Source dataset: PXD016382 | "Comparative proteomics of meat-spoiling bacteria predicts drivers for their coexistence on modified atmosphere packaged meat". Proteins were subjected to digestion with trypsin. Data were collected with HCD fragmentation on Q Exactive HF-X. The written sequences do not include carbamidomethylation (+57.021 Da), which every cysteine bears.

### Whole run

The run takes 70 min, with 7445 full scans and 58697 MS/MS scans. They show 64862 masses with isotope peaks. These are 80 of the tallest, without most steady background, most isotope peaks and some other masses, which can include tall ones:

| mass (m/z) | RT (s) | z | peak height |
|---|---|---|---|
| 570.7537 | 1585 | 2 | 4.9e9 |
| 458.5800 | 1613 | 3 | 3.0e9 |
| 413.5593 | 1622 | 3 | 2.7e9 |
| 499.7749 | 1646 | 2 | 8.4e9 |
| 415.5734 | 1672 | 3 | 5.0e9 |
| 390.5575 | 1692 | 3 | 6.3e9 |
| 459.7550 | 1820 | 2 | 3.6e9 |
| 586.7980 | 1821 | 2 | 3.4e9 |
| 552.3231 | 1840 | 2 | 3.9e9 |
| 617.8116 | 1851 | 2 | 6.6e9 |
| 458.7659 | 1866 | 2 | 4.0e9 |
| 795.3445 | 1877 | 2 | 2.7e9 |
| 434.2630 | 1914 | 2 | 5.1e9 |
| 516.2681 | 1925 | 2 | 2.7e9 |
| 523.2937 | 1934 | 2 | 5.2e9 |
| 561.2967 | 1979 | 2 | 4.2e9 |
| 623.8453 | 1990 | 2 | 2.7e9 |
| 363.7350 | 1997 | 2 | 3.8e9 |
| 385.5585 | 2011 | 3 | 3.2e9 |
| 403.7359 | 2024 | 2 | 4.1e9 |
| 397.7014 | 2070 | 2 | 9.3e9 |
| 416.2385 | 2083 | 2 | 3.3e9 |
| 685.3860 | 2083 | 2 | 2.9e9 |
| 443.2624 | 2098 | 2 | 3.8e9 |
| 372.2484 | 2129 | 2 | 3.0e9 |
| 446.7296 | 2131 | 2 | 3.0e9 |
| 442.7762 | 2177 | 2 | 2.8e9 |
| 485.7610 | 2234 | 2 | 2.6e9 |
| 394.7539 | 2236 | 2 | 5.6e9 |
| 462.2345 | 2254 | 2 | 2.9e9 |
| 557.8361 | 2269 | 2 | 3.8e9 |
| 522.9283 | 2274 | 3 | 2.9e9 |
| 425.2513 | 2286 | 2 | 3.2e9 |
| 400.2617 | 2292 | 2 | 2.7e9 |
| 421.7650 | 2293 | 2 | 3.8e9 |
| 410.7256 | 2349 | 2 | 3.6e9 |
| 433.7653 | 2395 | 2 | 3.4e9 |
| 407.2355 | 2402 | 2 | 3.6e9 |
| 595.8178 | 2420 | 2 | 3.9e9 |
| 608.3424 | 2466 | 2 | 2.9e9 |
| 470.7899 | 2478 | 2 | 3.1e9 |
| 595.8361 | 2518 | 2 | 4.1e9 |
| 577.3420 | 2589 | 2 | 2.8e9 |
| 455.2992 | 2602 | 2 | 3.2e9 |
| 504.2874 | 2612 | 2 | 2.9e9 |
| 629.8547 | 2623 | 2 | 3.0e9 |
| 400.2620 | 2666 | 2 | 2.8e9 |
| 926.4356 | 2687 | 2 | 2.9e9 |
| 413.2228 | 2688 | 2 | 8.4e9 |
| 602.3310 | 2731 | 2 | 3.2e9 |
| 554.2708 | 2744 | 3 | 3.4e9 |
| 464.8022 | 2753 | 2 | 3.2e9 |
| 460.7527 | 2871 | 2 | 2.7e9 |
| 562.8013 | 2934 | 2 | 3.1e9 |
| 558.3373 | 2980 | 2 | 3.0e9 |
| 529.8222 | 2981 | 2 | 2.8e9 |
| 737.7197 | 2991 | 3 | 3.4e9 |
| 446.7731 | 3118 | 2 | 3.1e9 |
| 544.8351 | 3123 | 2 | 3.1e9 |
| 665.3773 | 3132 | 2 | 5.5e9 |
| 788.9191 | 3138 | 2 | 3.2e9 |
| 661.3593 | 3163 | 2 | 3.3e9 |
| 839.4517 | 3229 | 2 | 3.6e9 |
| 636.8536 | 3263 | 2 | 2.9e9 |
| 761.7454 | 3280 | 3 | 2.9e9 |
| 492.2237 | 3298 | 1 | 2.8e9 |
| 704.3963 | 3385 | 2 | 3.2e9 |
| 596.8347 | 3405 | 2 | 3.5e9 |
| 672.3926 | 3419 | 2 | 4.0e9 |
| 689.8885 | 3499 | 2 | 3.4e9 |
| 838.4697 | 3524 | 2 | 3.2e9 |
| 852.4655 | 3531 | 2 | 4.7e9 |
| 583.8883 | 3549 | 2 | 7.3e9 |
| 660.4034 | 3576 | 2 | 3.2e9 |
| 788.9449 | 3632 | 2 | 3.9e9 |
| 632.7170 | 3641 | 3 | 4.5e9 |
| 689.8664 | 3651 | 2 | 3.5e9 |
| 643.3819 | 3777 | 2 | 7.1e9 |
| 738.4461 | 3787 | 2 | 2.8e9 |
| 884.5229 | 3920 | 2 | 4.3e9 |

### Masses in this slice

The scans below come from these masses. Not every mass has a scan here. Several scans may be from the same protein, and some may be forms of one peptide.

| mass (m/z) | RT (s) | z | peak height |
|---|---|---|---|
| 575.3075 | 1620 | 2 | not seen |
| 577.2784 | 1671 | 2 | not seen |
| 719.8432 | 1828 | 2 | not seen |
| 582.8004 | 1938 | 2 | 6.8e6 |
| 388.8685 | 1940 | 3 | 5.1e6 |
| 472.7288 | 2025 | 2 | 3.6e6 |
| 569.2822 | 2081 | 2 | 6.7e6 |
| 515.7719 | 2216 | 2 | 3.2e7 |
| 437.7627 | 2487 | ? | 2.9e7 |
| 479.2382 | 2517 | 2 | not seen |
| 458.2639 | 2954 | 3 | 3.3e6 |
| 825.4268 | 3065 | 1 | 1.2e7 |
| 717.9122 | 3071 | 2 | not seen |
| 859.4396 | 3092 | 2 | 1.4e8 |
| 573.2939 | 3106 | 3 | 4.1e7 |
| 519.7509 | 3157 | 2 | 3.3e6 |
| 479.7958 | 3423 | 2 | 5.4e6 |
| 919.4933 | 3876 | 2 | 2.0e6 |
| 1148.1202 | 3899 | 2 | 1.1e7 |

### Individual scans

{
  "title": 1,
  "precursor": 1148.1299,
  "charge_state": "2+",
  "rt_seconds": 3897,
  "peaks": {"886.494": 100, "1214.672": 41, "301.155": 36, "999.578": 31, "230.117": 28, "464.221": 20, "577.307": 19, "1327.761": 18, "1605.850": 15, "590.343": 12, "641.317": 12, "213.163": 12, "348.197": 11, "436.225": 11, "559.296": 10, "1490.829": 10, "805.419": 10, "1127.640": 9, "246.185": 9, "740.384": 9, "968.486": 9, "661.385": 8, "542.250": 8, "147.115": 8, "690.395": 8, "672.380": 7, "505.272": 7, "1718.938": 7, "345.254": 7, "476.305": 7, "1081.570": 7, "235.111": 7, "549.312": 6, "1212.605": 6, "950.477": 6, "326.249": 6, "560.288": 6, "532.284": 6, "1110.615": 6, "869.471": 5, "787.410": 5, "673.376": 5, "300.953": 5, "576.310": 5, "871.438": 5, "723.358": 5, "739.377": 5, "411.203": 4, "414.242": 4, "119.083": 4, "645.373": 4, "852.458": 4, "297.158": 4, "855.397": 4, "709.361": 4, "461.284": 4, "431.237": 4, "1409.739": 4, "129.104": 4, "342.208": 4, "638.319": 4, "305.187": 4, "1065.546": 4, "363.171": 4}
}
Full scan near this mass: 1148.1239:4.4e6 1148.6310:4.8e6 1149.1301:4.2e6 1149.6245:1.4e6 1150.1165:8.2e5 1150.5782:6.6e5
Peptide call: TQAYLLDYLSQLPQANMVVK
Est. probability: 0.90
Protein: N-acetyldiaminopimelate deacetylase (CNY62_08965, A0A1D2LED5)
Interpreted peaks: 129.104: y1-H2O, 147.115: y1, 230.117: b2, 235.111: int(AY), 246.185: y2, 297.158: int(PQA), 301.155: b3, 342.208: int(LLD), 345.254: y3, 348.197: int(AYL), 363.171: int(QAY), 411.203: int(PQAN), 436.225: a4, 461.284: int(AYLL), 464.221: b4, 505.272: int(YLLD), 542.250: int(PQANM), 549.312: a5, 559.296: b5-H2O, 577.307: b5, 590.343: y5, 641.317: int(PQANMV), 661.385: y6, 672.380: b6-H2O, 690.395: b6, 787.410: b7-H2O, 805.419: b7, 869.471: y8-NH3, 886.494: y8, 950.477: b8-H2O, 968.486: b8, 999.578: y9, 1081.570: b9, 1110.615: y10-NH3, 1127.640: y10, 1214.672: y11, 1327.761: y12, 1409.739: b12, 1490.829: y13, 1605.850: y14, 1718.938: y15

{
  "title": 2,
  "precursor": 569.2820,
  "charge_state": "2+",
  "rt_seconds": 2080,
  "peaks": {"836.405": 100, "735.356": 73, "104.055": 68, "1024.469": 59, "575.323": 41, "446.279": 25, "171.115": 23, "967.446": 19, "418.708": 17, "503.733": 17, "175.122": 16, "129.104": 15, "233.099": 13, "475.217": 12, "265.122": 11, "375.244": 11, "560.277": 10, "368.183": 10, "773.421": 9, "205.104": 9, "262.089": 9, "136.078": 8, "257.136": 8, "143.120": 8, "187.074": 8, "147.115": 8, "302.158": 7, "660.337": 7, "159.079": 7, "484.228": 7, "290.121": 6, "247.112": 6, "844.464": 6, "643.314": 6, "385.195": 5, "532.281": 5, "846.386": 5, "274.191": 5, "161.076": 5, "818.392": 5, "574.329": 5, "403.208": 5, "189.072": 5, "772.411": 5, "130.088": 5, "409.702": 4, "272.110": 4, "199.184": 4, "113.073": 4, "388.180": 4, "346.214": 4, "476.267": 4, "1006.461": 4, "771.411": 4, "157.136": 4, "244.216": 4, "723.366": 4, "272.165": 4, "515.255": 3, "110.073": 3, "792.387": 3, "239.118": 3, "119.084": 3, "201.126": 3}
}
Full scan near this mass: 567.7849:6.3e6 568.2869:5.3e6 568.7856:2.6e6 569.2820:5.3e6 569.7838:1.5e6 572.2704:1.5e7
Peptide call: LGMTCEATVR
Est. probability: 0.99
Protein: N-acetyltransferase (CNY62_11580, A0A1D2KW54)
Interpreted peaks: 104.055: imm(M), 143.120: a2, 161.076: int(GM-CO), 171.115: b2, 175.122: y1, 189.072: int(GM), 201.126: int(TV), 205.104: int(MT-CO), 233.099: int(MT), 262.089: int(TC), 272.110: int(GMT-H2O), 272.165: int(ATV), 274.191: y2, 290.121: int(GMT), 302.158: b3, 368.183: y6(2+), 375.244: y3, 385.195: b4-H2O, 403.208: b4, 409.702: y7-H2O(2+), 418.708: y7(2+), 446.279: y4, 484.228: y8(2+), 503.733: y9-H2O(2+), 560.277: precursor-H2O(2+), 575.323: y5, 735.356: y6, 818.392: y7-H2O, 836.405: y7, 967.446: y8, 1006.461: y9-H2O, 1024.469: y9

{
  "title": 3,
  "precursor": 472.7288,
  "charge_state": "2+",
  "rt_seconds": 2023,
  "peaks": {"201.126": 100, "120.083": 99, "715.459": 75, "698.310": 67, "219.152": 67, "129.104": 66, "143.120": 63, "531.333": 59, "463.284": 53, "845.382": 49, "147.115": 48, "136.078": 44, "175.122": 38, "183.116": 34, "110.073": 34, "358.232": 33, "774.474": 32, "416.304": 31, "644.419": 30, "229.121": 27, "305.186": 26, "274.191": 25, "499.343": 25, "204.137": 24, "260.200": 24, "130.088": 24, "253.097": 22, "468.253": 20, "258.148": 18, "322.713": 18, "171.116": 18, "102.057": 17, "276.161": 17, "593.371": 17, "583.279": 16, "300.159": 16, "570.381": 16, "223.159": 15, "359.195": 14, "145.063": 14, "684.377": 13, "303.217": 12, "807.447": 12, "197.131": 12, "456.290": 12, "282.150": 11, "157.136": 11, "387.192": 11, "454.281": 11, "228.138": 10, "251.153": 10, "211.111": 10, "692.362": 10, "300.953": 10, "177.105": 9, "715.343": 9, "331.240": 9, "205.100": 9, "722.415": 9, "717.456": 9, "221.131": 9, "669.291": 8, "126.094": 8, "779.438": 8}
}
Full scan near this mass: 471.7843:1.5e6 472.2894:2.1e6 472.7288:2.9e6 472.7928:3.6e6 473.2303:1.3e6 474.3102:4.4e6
Peptide call: VFDDYTGK
Est. probability: 0.99
Protein: ATP phosphoribosyltransferase regulatory subunit (hisZ, A0A2X0QJT4)
Interpreted peaks: 120.083: imm(F), 129.104: y1-H2O, 130.088: y1-NH3, 136.078: imm(Y), 147.115: y1, 204.137: y2, 219.152: a2, 305.186: y3, 468.253: y4, 583.279: y5, 698.310: y6, 845.382: y7
Probable co-eluting peptide: EVALDIKR [z=2] - 175.122: y1, 229.121: b2, 300.159: b3, 303.217: y2, 416.304: y3, 531.333: y4, 644.419: y5, 715.459: y6

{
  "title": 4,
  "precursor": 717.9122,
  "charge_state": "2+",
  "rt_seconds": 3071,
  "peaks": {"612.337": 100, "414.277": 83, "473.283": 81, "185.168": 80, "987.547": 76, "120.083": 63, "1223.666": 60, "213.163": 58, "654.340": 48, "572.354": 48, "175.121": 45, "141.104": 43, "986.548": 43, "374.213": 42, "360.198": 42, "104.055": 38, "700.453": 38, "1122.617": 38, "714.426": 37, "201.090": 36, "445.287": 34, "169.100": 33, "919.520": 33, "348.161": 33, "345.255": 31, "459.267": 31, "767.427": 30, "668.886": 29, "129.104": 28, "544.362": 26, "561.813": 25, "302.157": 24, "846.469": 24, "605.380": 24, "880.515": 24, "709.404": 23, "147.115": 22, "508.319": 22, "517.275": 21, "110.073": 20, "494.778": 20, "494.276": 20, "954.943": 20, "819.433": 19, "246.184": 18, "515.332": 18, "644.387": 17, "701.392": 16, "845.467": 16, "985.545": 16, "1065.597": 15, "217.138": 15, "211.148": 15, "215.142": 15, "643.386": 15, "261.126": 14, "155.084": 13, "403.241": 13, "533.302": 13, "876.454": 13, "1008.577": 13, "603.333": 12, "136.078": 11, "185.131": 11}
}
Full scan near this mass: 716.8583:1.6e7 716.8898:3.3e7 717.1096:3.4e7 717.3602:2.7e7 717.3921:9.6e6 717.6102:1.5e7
Peptide call: TLSKETMAIVNAR with an M+1 precursor
Est. probability: 0.60
Protein: N-acetyldiaminopimelate deacetylase (CNY62_08965, A0A1D2LED5), if the peptide is right
Interpreted peaks: 104.055: imm(M), 175.121: y1, 215.142: b2, 360.198: y3, 459.267: y4, 572.354: y5, 643.386: y6, 644.387: y6 iso1

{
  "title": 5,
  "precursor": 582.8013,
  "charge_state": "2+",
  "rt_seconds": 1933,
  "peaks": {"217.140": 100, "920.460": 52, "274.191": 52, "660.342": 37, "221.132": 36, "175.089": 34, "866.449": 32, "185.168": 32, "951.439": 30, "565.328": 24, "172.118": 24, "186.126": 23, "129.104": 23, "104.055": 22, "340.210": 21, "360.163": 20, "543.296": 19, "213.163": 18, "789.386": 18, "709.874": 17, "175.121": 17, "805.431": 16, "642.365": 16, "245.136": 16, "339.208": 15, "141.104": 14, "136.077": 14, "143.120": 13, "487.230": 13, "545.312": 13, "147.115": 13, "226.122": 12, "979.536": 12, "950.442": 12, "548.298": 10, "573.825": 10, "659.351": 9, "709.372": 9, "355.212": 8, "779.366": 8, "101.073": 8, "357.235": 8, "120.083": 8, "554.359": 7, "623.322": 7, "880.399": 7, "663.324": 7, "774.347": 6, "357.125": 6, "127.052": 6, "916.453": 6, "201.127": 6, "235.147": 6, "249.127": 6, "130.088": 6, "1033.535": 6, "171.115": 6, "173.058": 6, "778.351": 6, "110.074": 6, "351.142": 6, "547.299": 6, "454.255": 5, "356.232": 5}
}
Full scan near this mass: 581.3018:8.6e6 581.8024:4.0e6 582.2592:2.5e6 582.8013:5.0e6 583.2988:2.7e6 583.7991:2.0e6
Peptide call: MIDYVSTHAK
Est. probability: 0.90
Protein: NLPA lipoprotein (CNY62_04275, A0A1D2L278)
Interpreted peaks: 104.055: imm(M), 110.074: imm(H), 129.104: y1-H2O, 130.088: y1-NH3, 136.077: imm(Y), 147.115: y1, 201.127: y2-NH3, 217.140: a2, 245.136: b2, 355.212: y3, 360.163: b3, 543.296: y5, 642.365: y6, 805.431: y7, 920.460: y8

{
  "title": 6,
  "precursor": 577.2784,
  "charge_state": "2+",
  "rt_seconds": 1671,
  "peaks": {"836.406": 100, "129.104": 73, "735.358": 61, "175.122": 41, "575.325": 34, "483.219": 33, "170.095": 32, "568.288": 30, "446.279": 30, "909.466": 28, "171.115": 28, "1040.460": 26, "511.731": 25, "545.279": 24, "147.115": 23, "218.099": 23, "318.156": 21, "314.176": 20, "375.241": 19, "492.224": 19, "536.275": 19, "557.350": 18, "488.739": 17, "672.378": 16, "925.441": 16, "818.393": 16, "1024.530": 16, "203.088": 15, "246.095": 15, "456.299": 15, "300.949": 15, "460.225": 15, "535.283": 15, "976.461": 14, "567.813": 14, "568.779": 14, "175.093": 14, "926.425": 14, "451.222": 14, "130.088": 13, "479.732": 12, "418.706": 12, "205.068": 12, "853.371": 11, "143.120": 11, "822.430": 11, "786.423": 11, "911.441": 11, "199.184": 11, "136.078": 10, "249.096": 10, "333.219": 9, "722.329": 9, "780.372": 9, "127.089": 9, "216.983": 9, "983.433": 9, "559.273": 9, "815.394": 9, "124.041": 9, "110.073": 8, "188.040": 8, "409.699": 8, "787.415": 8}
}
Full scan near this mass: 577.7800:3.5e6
Compared with scan 2, this peptide measures about 15.99 Da heavier. The peaks in common include scan 2's b2, y1, y3, y4, y5, y6, y7 and y7(2+). Moved by the same mass, divided by the ion's charge: that scan's b3 to 318.156, y8(2+) to 492.224, y9 to 1040.460.
Peptide call: LGM(+15.99)TCEATVR
Est. probability: 0.99
Protein: N-acetyltransferase (CNY62_11580, A0A1D2KW54)
Interpreted peaks: 143.120: a2, 171.115: b2, 175.122: y1, 318.156: b3, 375.241: y3, 409.699: y7-H2O(2+), 418.706: y7(2+), 446.279: y4, 460.225: y8-CH4SO(2+), 483.219: y8-H2O(2+), 492.224: y8(2+), 511.731: y9-H2O(2+), 545.279: precursor-CH4SO(2+), 575.325: y5, 735.358: y6, 818.393: y7-H2O, 836.406: y7, 976.461: y9-CH4SO, 1040.460: y9

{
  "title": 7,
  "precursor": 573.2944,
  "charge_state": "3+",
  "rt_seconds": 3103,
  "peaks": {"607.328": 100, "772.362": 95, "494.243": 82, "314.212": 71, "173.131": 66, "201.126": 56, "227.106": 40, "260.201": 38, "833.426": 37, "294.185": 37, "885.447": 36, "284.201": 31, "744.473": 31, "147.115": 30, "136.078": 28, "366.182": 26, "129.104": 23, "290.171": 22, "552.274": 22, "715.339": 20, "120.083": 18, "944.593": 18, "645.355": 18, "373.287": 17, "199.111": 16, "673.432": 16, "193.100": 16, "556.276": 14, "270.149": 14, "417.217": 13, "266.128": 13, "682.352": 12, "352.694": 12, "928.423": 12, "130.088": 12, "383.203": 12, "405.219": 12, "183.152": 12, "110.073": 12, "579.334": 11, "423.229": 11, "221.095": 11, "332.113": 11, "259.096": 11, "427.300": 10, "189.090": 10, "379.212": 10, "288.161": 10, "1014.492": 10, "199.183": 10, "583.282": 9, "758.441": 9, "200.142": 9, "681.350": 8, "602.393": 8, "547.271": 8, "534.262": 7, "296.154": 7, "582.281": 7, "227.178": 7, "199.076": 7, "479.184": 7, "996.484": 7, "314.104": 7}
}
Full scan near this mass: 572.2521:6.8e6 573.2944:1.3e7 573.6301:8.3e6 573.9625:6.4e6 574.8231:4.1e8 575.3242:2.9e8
Peptide call: DLHQIPELGYEEFK
Est. probability: 0.99
Protein: N-acetyldiaminopimelate deacetylase (CNY62_08965, A0A1D2LED5)
Interpreted peaks: 110.073: imm(H), 120.083: imm(F), 129.104: y1-H2O, 130.088: y1-NH3, 136.078: imm(Y), 147.115: y1, 193.100: int(GY-CO), 199.111: int(PE-CO), 201.126: a2, 221.095: int(GY), 227.106: int(PE), 259.096: int(EE), 266.128: int(HQ), 294.185: y2, 352.694: b6(2+), 366.182: b3, 379.212: int(LHQ), 405.219: y3-H2O, 417.217: b7(2+), 423.229: y3, 479.184: int(GYEE), 494.243: b4, 534.262: y4-H2O, 547.271: y9-H2O(2+), 552.274: y4, 556.276: y9(2+), 579.334: a5, 607.328: b5, 715.339: y5, 772.362: y6, 833.426: b7, 885.447: y7, 996.484: y8-H2O, 1014.492: y8

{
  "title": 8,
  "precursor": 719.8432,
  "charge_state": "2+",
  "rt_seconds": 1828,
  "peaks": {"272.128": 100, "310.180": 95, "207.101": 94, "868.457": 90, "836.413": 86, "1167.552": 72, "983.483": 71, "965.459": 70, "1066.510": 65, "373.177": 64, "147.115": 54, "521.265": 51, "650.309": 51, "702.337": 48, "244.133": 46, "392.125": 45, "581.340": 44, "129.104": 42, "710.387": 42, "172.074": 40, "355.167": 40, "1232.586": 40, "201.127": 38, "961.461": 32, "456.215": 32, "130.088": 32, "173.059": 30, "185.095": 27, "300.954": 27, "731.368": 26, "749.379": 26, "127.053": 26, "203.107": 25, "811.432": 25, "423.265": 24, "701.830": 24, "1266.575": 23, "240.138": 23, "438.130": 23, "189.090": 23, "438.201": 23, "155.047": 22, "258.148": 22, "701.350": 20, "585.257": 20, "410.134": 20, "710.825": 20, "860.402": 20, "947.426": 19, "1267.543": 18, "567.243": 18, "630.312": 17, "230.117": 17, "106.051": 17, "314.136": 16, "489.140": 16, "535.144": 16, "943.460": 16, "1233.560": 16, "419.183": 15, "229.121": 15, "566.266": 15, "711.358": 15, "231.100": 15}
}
Peptide call: DGVTTESVEKGETS
Est. probability: 0.99
Protein: ATP phosphoribosyltransferase regulatory subunit (hisZ, A0A2X0QJT4)
Interpreted peaks: 106.051: y1, 155.047: b2-H2O, 173.059: b2, 185.095: int(TT-H2O), 189.090: y2-H2O, 201.127: int(VT), 203.107: int(TT), 207.101: y2, 229.121: int(VE), 231.100: int(TE), 240.138: int(EK-H2O), 244.133: a3, 258.148: int(EK), 272.128: b3, 355.167: b4-H2O, 373.177: b4, 419.183: int(TTES), 456.215: b5-H2O, 521.265: y5, 585.257: b6-H2O, 650.309: y6, 731.368: y7-H2O, 749.379: y7, 836.413: y8, 965.459: y9, 1066.510: y10, 1167.552: y11, 1232.586: b12

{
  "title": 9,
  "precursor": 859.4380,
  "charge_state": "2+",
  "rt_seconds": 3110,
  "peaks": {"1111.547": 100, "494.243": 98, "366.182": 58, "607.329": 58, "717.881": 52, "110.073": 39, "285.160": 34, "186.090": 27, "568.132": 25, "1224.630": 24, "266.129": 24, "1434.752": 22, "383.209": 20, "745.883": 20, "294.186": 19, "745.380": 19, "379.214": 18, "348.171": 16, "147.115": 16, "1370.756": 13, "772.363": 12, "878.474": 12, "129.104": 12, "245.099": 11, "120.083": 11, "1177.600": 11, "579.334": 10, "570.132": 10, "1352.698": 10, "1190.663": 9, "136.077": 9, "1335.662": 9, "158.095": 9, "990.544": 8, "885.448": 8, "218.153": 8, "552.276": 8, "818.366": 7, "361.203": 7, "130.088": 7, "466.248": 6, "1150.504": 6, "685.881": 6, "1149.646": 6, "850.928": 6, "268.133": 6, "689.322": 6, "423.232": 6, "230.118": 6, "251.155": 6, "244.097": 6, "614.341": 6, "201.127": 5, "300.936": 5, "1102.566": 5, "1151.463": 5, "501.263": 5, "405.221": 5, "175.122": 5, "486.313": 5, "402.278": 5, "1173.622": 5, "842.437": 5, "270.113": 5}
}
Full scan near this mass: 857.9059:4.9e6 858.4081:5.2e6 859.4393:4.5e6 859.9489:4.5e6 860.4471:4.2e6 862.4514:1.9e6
Same neutral mass as scan 7, in a different charge state and at about the same time. Recurring here: scan 7's b4, b5, y1, y2, y3, y4, y6 and y7.
Peptide call: DLHQIPELGYEEFK
Est. probability: 0.99
Protein: N-acetyldiaminopimelate deacetylase (CNY62_08965, A0A1D2LED5)
Interpreted peaks: 110.073: imm(H), 120.083: imm(F), 129.104: y1-H2O, 130.088: y1-NH3, 136.077: imm(Y), 147.115: y1, 201.127: a2, 251.155: int(LH), 266.129: int(HQ), 294.186: y2, 348.171: b3-H2O, 366.182: b3, 379.214: int(LHQ), 405.221: y3-H2O, 423.232: y3, 466.248: a4, 494.243: b4, 552.276: y4, 579.334: a5, 607.329: b5, 689.322: int(PELGYE), 745.380: y12(2+), 745.883: y12(2+) iso1, 772.363: y6, 850.928: precursor-NH3(2+), 885.448: y7, 1111.547: y9, 1224.630: y10, 1335.662: y11-NH3, 1352.698: y11
Probable co-eluting peptide: NAVPM(+15.99)SIMEQTVAIAK [z=2] - 186.090: b2, 218.153: y2, 285.160: b3, 402.278: y4, 990.544: y9, 1190.663: y11, 1434.752: y13

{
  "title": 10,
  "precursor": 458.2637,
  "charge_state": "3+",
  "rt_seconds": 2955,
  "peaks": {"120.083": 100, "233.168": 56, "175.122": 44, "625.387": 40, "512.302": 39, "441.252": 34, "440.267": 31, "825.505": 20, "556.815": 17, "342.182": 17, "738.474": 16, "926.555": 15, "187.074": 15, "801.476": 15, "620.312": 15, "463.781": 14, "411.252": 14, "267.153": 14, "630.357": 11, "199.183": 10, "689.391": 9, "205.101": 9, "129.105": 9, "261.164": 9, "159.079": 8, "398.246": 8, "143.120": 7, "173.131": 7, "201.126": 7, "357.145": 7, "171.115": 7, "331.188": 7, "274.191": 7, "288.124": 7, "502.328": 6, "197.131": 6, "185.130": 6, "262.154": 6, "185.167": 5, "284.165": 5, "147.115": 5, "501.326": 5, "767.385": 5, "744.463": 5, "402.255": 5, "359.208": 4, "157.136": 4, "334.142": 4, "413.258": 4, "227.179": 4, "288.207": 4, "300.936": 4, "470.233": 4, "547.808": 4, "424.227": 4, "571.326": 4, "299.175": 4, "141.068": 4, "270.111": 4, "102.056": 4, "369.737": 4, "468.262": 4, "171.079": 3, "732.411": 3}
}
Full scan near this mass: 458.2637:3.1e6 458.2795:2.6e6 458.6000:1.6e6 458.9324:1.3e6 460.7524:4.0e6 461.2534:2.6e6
Peptide call: LFGETSLLTHVR
Est. probability: 0.99
Protein: ATP phosphoribosyltransferase regulatory subunit (hisZ, A0A2X0QJT4)
Interpreted peaks: 102.056: imm(E), 120.083: imm(F), 159.079: int(GE-CO), 173.131: int(SL-CO), 175.122: y1, 187.074: int(GE), 199.183: int(LL-CO), 201.126: int(SL), 205.101: int(FG), 227.179: int(LL), 233.168: a2, 261.164: b2, 270.111: int(GET-H2O), 274.191: y2, 288.124: int(GET), 334.142: int(FGE), 369.737: y6(2+), 411.252: y3, 413.258: y7(2+), 463.781: y8(2+), 512.302: y4, 547.808: y10-H2O(2+), 556.815: y10(2+), 625.387: y5, 738.474: y6, 825.505: y7, 926.555: y8

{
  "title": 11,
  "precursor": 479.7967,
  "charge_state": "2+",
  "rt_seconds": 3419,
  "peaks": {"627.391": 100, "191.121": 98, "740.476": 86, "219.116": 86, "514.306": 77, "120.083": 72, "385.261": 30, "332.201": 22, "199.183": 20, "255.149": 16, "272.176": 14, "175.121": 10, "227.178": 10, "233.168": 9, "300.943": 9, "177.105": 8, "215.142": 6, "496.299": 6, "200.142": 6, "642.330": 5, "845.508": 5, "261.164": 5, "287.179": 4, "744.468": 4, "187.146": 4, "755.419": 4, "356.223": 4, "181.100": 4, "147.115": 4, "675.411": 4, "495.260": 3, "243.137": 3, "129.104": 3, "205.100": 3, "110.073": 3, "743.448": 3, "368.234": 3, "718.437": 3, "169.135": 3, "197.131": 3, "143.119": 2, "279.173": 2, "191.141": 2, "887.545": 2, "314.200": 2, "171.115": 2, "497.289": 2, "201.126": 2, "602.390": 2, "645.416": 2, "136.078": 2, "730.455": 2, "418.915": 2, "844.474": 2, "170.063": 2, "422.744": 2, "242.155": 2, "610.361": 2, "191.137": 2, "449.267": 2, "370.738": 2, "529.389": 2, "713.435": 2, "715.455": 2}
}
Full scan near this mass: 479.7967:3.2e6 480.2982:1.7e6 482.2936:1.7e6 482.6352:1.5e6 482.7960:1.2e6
Peptide call: AFLLELPR
Est. probability: 0.99
Protein: ATP phosphoribosyltransferase regulatory subunit (hisZ, A0A2X0QJT4)
Interpreted peaks: 120.083: imm(F), 175.121: y1, 191.121: a2, 199.183: int(LL-CO), 215.142: int(LE-CO), 219.116: b2, 227.178: int(LL), 233.168: int(FL-CO), 243.137: int(LE), 255.149: y2-NH3, 261.164: int(FL), 272.176: y2, 314.200: y5(2+), 332.201: b3, 356.223: int(LLE), 368.234: y3-NH3, 370.738: y6(2+), 385.261: y3, 496.299: y4-H2O, 514.306: y4, 610.361: y5-NH3, 627.391: y5, 740.476: y6, 887.545: y7

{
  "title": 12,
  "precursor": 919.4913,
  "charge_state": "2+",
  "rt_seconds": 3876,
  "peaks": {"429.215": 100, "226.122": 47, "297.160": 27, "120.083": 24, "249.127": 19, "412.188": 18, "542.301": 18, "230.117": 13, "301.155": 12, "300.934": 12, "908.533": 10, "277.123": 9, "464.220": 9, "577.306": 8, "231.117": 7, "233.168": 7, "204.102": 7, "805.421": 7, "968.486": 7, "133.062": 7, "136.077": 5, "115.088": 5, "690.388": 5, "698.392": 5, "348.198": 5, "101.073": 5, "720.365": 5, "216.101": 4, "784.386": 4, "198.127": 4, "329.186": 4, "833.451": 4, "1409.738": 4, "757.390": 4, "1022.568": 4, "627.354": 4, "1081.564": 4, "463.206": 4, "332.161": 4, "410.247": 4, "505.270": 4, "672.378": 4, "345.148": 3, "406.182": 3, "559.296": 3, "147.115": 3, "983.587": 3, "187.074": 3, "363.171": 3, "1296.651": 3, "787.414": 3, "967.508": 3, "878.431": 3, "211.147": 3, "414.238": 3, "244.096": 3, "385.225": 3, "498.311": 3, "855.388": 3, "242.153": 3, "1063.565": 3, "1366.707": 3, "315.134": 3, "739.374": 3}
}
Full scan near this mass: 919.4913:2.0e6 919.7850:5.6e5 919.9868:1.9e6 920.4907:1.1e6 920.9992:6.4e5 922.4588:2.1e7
Compared with scan 1, the neutral mass is about 457.28 Da lighter. Shared peaks include scan 1's b3, b4, b5, b6, b7, b8, b9 and b12. Moved by the same mass: that scan's y5 to 133.062 (y1 here), y6 to 204.102 (y2 here), y8 to 429.215 (y4 here), y9 to 542.301 (y5 here), y11 to 757.390 (y7 here).
Peptide call: TQAYLLDYLSQLPQAN
Est. probability: 0.90
Protein: N-acetyldiaminopimelate deacetylase (CNY62_08965, A0A1D2LED5)
Interpreted peaks: 101.073: imm(Q), 133.062: y1, 136.077: imm(Y), 187.074: y2-NH3, 198.127: int(PQ-CO), 204.102: y2, 211.147: int(LP), 216.101: int(SQ), 226.122: int(PQ), 230.117: b2, 242.153: int(QL), 297.160: int(PQA), 301.155: b3, 315.134: y3-NH3, 329.186: int(LSQ), 332.161: y3, 348.198: int(AYL), 363.171: int(QAY), 410.247: int(LPQA), 412.188: y4-NH3, 429.215: y4, 464.220: b4, 505.270: int(YLLD), 542.301: y5, 559.296: b5-H2O, 577.306: b5, 672.378: b6-H2O, 690.388: b6, 757.390: y7, 787.414: b7-H2O, 805.421: b7, 968.486: b8, 1063.565: b9-H2O, 1081.564: b9, 1409.738: b12

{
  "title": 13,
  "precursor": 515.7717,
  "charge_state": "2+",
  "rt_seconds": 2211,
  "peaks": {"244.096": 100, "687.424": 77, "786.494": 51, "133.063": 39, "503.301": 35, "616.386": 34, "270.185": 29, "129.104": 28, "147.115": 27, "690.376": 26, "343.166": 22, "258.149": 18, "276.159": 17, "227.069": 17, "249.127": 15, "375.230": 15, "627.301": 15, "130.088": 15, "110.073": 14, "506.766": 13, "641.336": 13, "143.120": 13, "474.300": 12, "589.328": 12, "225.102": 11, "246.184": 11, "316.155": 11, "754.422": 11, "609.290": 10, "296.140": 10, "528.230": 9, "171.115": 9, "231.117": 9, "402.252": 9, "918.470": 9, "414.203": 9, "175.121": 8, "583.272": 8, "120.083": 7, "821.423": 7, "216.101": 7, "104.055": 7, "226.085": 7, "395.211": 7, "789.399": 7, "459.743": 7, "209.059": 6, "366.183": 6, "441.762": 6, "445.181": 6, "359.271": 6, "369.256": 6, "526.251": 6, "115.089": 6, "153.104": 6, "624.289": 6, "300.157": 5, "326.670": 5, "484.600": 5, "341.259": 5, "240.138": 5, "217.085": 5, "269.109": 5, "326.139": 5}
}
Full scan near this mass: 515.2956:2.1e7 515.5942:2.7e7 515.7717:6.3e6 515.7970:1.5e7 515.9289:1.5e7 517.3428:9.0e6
Peptide call: EFIDHLEK
Est. probability: 0.95
Protein: N-acetyldiaminopimelate deacetylase (CNY62_08965, A0A1D2LED5)
Interpreted peaks: 110.073: imm(H), 120.083: imm(F), 130.088: y1-NH3, 147.115: y1, 249.127: a2, 258.149: y2-H2O, 276.159: y2, 506.766: precursor-H2O(2+), 624.289: b5-H2O, 641.336: y5, 754.422: y6

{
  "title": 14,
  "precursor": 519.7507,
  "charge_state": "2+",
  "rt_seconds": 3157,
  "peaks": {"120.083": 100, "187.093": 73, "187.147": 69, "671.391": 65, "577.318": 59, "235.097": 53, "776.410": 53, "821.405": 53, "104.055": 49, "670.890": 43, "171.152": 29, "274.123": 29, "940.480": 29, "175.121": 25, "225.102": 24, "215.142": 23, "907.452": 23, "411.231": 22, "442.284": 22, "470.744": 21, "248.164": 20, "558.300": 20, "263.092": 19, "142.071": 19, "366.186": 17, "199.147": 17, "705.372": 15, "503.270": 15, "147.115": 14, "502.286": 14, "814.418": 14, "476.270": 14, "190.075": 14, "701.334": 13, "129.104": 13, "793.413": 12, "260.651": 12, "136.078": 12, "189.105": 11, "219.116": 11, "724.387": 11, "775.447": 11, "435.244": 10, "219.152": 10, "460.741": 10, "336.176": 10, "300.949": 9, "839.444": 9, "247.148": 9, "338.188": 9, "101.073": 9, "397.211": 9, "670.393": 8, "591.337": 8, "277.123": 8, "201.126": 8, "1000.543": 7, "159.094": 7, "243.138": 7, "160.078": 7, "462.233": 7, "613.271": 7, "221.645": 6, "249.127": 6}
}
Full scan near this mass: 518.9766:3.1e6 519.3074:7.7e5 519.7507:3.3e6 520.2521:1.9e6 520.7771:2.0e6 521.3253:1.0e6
Peptide call: MMAFFYTK
Est. probability: 0.99
Protein: ATP phosphoribosyltransferase regulatory subunit (hisZ, A0A2X0QJT4)
Interpreted peaks: 104.055: imm(M), 120.083: imm(F), 129.104: y1-H2O, 136.078: imm(Y), 147.115: y1, 235.097: a2, 248.164: y2, 263.092: b2, 366.186: int(AFF), 411.231: y3, 558.300: y4, 705.372: y5, 776.410: y6, 907.452: y7

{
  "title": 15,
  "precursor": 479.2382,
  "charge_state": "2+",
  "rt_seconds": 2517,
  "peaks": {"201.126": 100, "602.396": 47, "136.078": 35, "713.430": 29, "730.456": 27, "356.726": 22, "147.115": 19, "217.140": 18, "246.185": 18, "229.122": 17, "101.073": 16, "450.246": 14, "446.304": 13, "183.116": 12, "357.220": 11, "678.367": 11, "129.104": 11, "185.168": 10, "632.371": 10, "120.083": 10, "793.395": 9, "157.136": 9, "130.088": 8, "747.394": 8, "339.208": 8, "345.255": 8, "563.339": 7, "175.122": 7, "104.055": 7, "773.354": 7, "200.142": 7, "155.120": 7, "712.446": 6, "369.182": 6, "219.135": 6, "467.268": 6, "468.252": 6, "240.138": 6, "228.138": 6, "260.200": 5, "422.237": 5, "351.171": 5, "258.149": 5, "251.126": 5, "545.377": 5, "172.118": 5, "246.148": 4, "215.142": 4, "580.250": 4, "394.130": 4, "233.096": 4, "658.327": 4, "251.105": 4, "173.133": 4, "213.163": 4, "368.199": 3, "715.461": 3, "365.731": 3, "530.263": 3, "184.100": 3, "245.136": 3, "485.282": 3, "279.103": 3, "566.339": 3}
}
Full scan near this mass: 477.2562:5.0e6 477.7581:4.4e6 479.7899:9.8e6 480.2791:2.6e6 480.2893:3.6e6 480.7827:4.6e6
Peptide call: YDDLFQR with an M+1 precursor
Est. probability: 0.85
Protein: ATP phosphoribosyltransferase regulatory subunit (hisZ, A0A2X0QJT4)
Interpreted peaks: 101.073: imm(Q), 120.083: imm(F), 136.078: imm(Y), 175.122: y1, 251.105: a2, 279.103: b2, 394.130: b3, 563.339: y4, 678.367: y5, 793.395: y6

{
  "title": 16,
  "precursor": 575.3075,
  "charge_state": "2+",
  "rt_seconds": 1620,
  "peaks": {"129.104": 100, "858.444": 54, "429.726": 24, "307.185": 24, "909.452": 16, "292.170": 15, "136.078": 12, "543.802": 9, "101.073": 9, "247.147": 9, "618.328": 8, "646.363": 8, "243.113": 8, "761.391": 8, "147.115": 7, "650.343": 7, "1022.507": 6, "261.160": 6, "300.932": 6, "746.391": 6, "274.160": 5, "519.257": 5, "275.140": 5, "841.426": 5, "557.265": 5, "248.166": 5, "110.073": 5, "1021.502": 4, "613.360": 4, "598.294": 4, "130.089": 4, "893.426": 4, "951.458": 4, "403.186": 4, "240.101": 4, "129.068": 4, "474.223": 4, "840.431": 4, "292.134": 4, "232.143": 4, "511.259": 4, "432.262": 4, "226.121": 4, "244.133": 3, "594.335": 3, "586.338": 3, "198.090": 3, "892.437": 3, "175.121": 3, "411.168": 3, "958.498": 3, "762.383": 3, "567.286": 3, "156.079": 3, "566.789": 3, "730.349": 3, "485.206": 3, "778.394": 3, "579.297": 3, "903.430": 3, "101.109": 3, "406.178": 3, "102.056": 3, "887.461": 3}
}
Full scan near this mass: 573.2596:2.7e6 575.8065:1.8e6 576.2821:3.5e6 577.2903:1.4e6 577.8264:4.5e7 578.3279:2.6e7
Peptide call: KYPN(+0.98)SNALNK
Est. probability: 0.90
Could also be: KYPNSN(+0.98)ALNK (0.05)
Positional isomers that this scan does not fully resolve.
Protein: NLPA lipoprotein (CNY62_04275, A0A1D2L278)
Interpreted peaks (first sequence): 101.109: a1, 129.104: y1-H2O, 130.089: y1-NH3, 136.078: imm(Y), 147.115: y1, 244.133: y2-NH3, 261.160: y2, 274.160: b2-H2O, 292.170: b2, 429.726: y8(2+), 485.206: int(PN(+0.98)SNA), 511.259: y9(2+), 566.789: precursor-NH3(2+), 567.286: precursor-NH3(2+) iso1, 598.294: int(PN(+0.98)SNAL), 646.363: y6, 761.391: y7, 840.431: y8-H2O, 841.426: y8-NH3, 858.444: y8, 1021.502: y9

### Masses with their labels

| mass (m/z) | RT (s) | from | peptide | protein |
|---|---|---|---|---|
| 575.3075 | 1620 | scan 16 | KYPN(+0.98)SNALNK (site uncertain) | NLPA lipoprotein (A0A1D2L278) |
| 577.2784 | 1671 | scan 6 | LGM(+15.99)TCEATVR | N-acetyltransferase (A0A1D2KW54) |
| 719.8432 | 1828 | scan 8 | DGVTTESVEKGETS | hisZ |
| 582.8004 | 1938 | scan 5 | MIDYVSTHAK | NLPA lipoprotein (A0A1D2L278) |
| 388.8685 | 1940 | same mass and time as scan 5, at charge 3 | MIDYVSTHAK | NLPA lipoprotein (A0A1D2L278) |
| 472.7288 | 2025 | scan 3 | VFDDYTGK | hisZ |
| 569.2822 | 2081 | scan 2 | LGMTCEATVR | N-acetyltransferase (A0A1D2KW54) |
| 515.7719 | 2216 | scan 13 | EFIDHLEK | N-acetyldiaminopimelate deacetylase (A0A1D2LED5) |
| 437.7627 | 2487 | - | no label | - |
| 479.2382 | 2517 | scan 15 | YDDLFQR with an M+1 precursor | hisZ |
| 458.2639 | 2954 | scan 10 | LFGETSLLTHVR | hisZ |
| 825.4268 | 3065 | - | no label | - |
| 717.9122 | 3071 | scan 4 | TLSKETMAIVNAR with an M+1 precursor (uncertain) | N-acetyldiaminopimelate deacetylase (A0A1D2LED5), if the peptide is right |
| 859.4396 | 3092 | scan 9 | DLHQIPELGYEEFK | N-acetyldiaminopimelate deacetylase (A0A1D2LED5) |
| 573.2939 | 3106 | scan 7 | DLHQIPELGYEEFK | N-acetyldiaminopimelate deacetylase (A0A1D2LED5) |
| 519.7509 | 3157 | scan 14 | MMAFFYTK | hisZ |
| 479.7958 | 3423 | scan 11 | AFLLELPR | hisZ |
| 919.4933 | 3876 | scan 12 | TQAYLLDYLSQLPQAN | N-acetyldiaminopimelate deacetylase (A0A1D2LED5) |
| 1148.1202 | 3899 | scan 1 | TQAYLLDYLSQLPQANMVVK | N-acetyldiaminopimelate deacetylase (A0A1D2LED5) |

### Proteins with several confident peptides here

- Scans 1, 7, 9, 12 and 13: 4 peptides of N-acetyldiaminopimelate deacetylase (CNY62_08965, A0A1D2LED5). These scans cover residues 12-45 and 299-306 of its 374 residues. Scan 4 may belong here too.
- Scans 3, 8, 10, 11, 14 and 15: 6 peptides of ATP phosphoribosyltransferase regulatory subunit (hisZ, A0A2X0QJT4). These scans cover residues 29-36, 108-115, 205-224, 290-296 and 381-394 of its 394 residues.
- Scans 5 and 16: 2 peptides of NLPA lipoprotein (CNY62_04275, A0A1D2L278). These scans cover residues 64-73 and 254-263 of its 293 residues.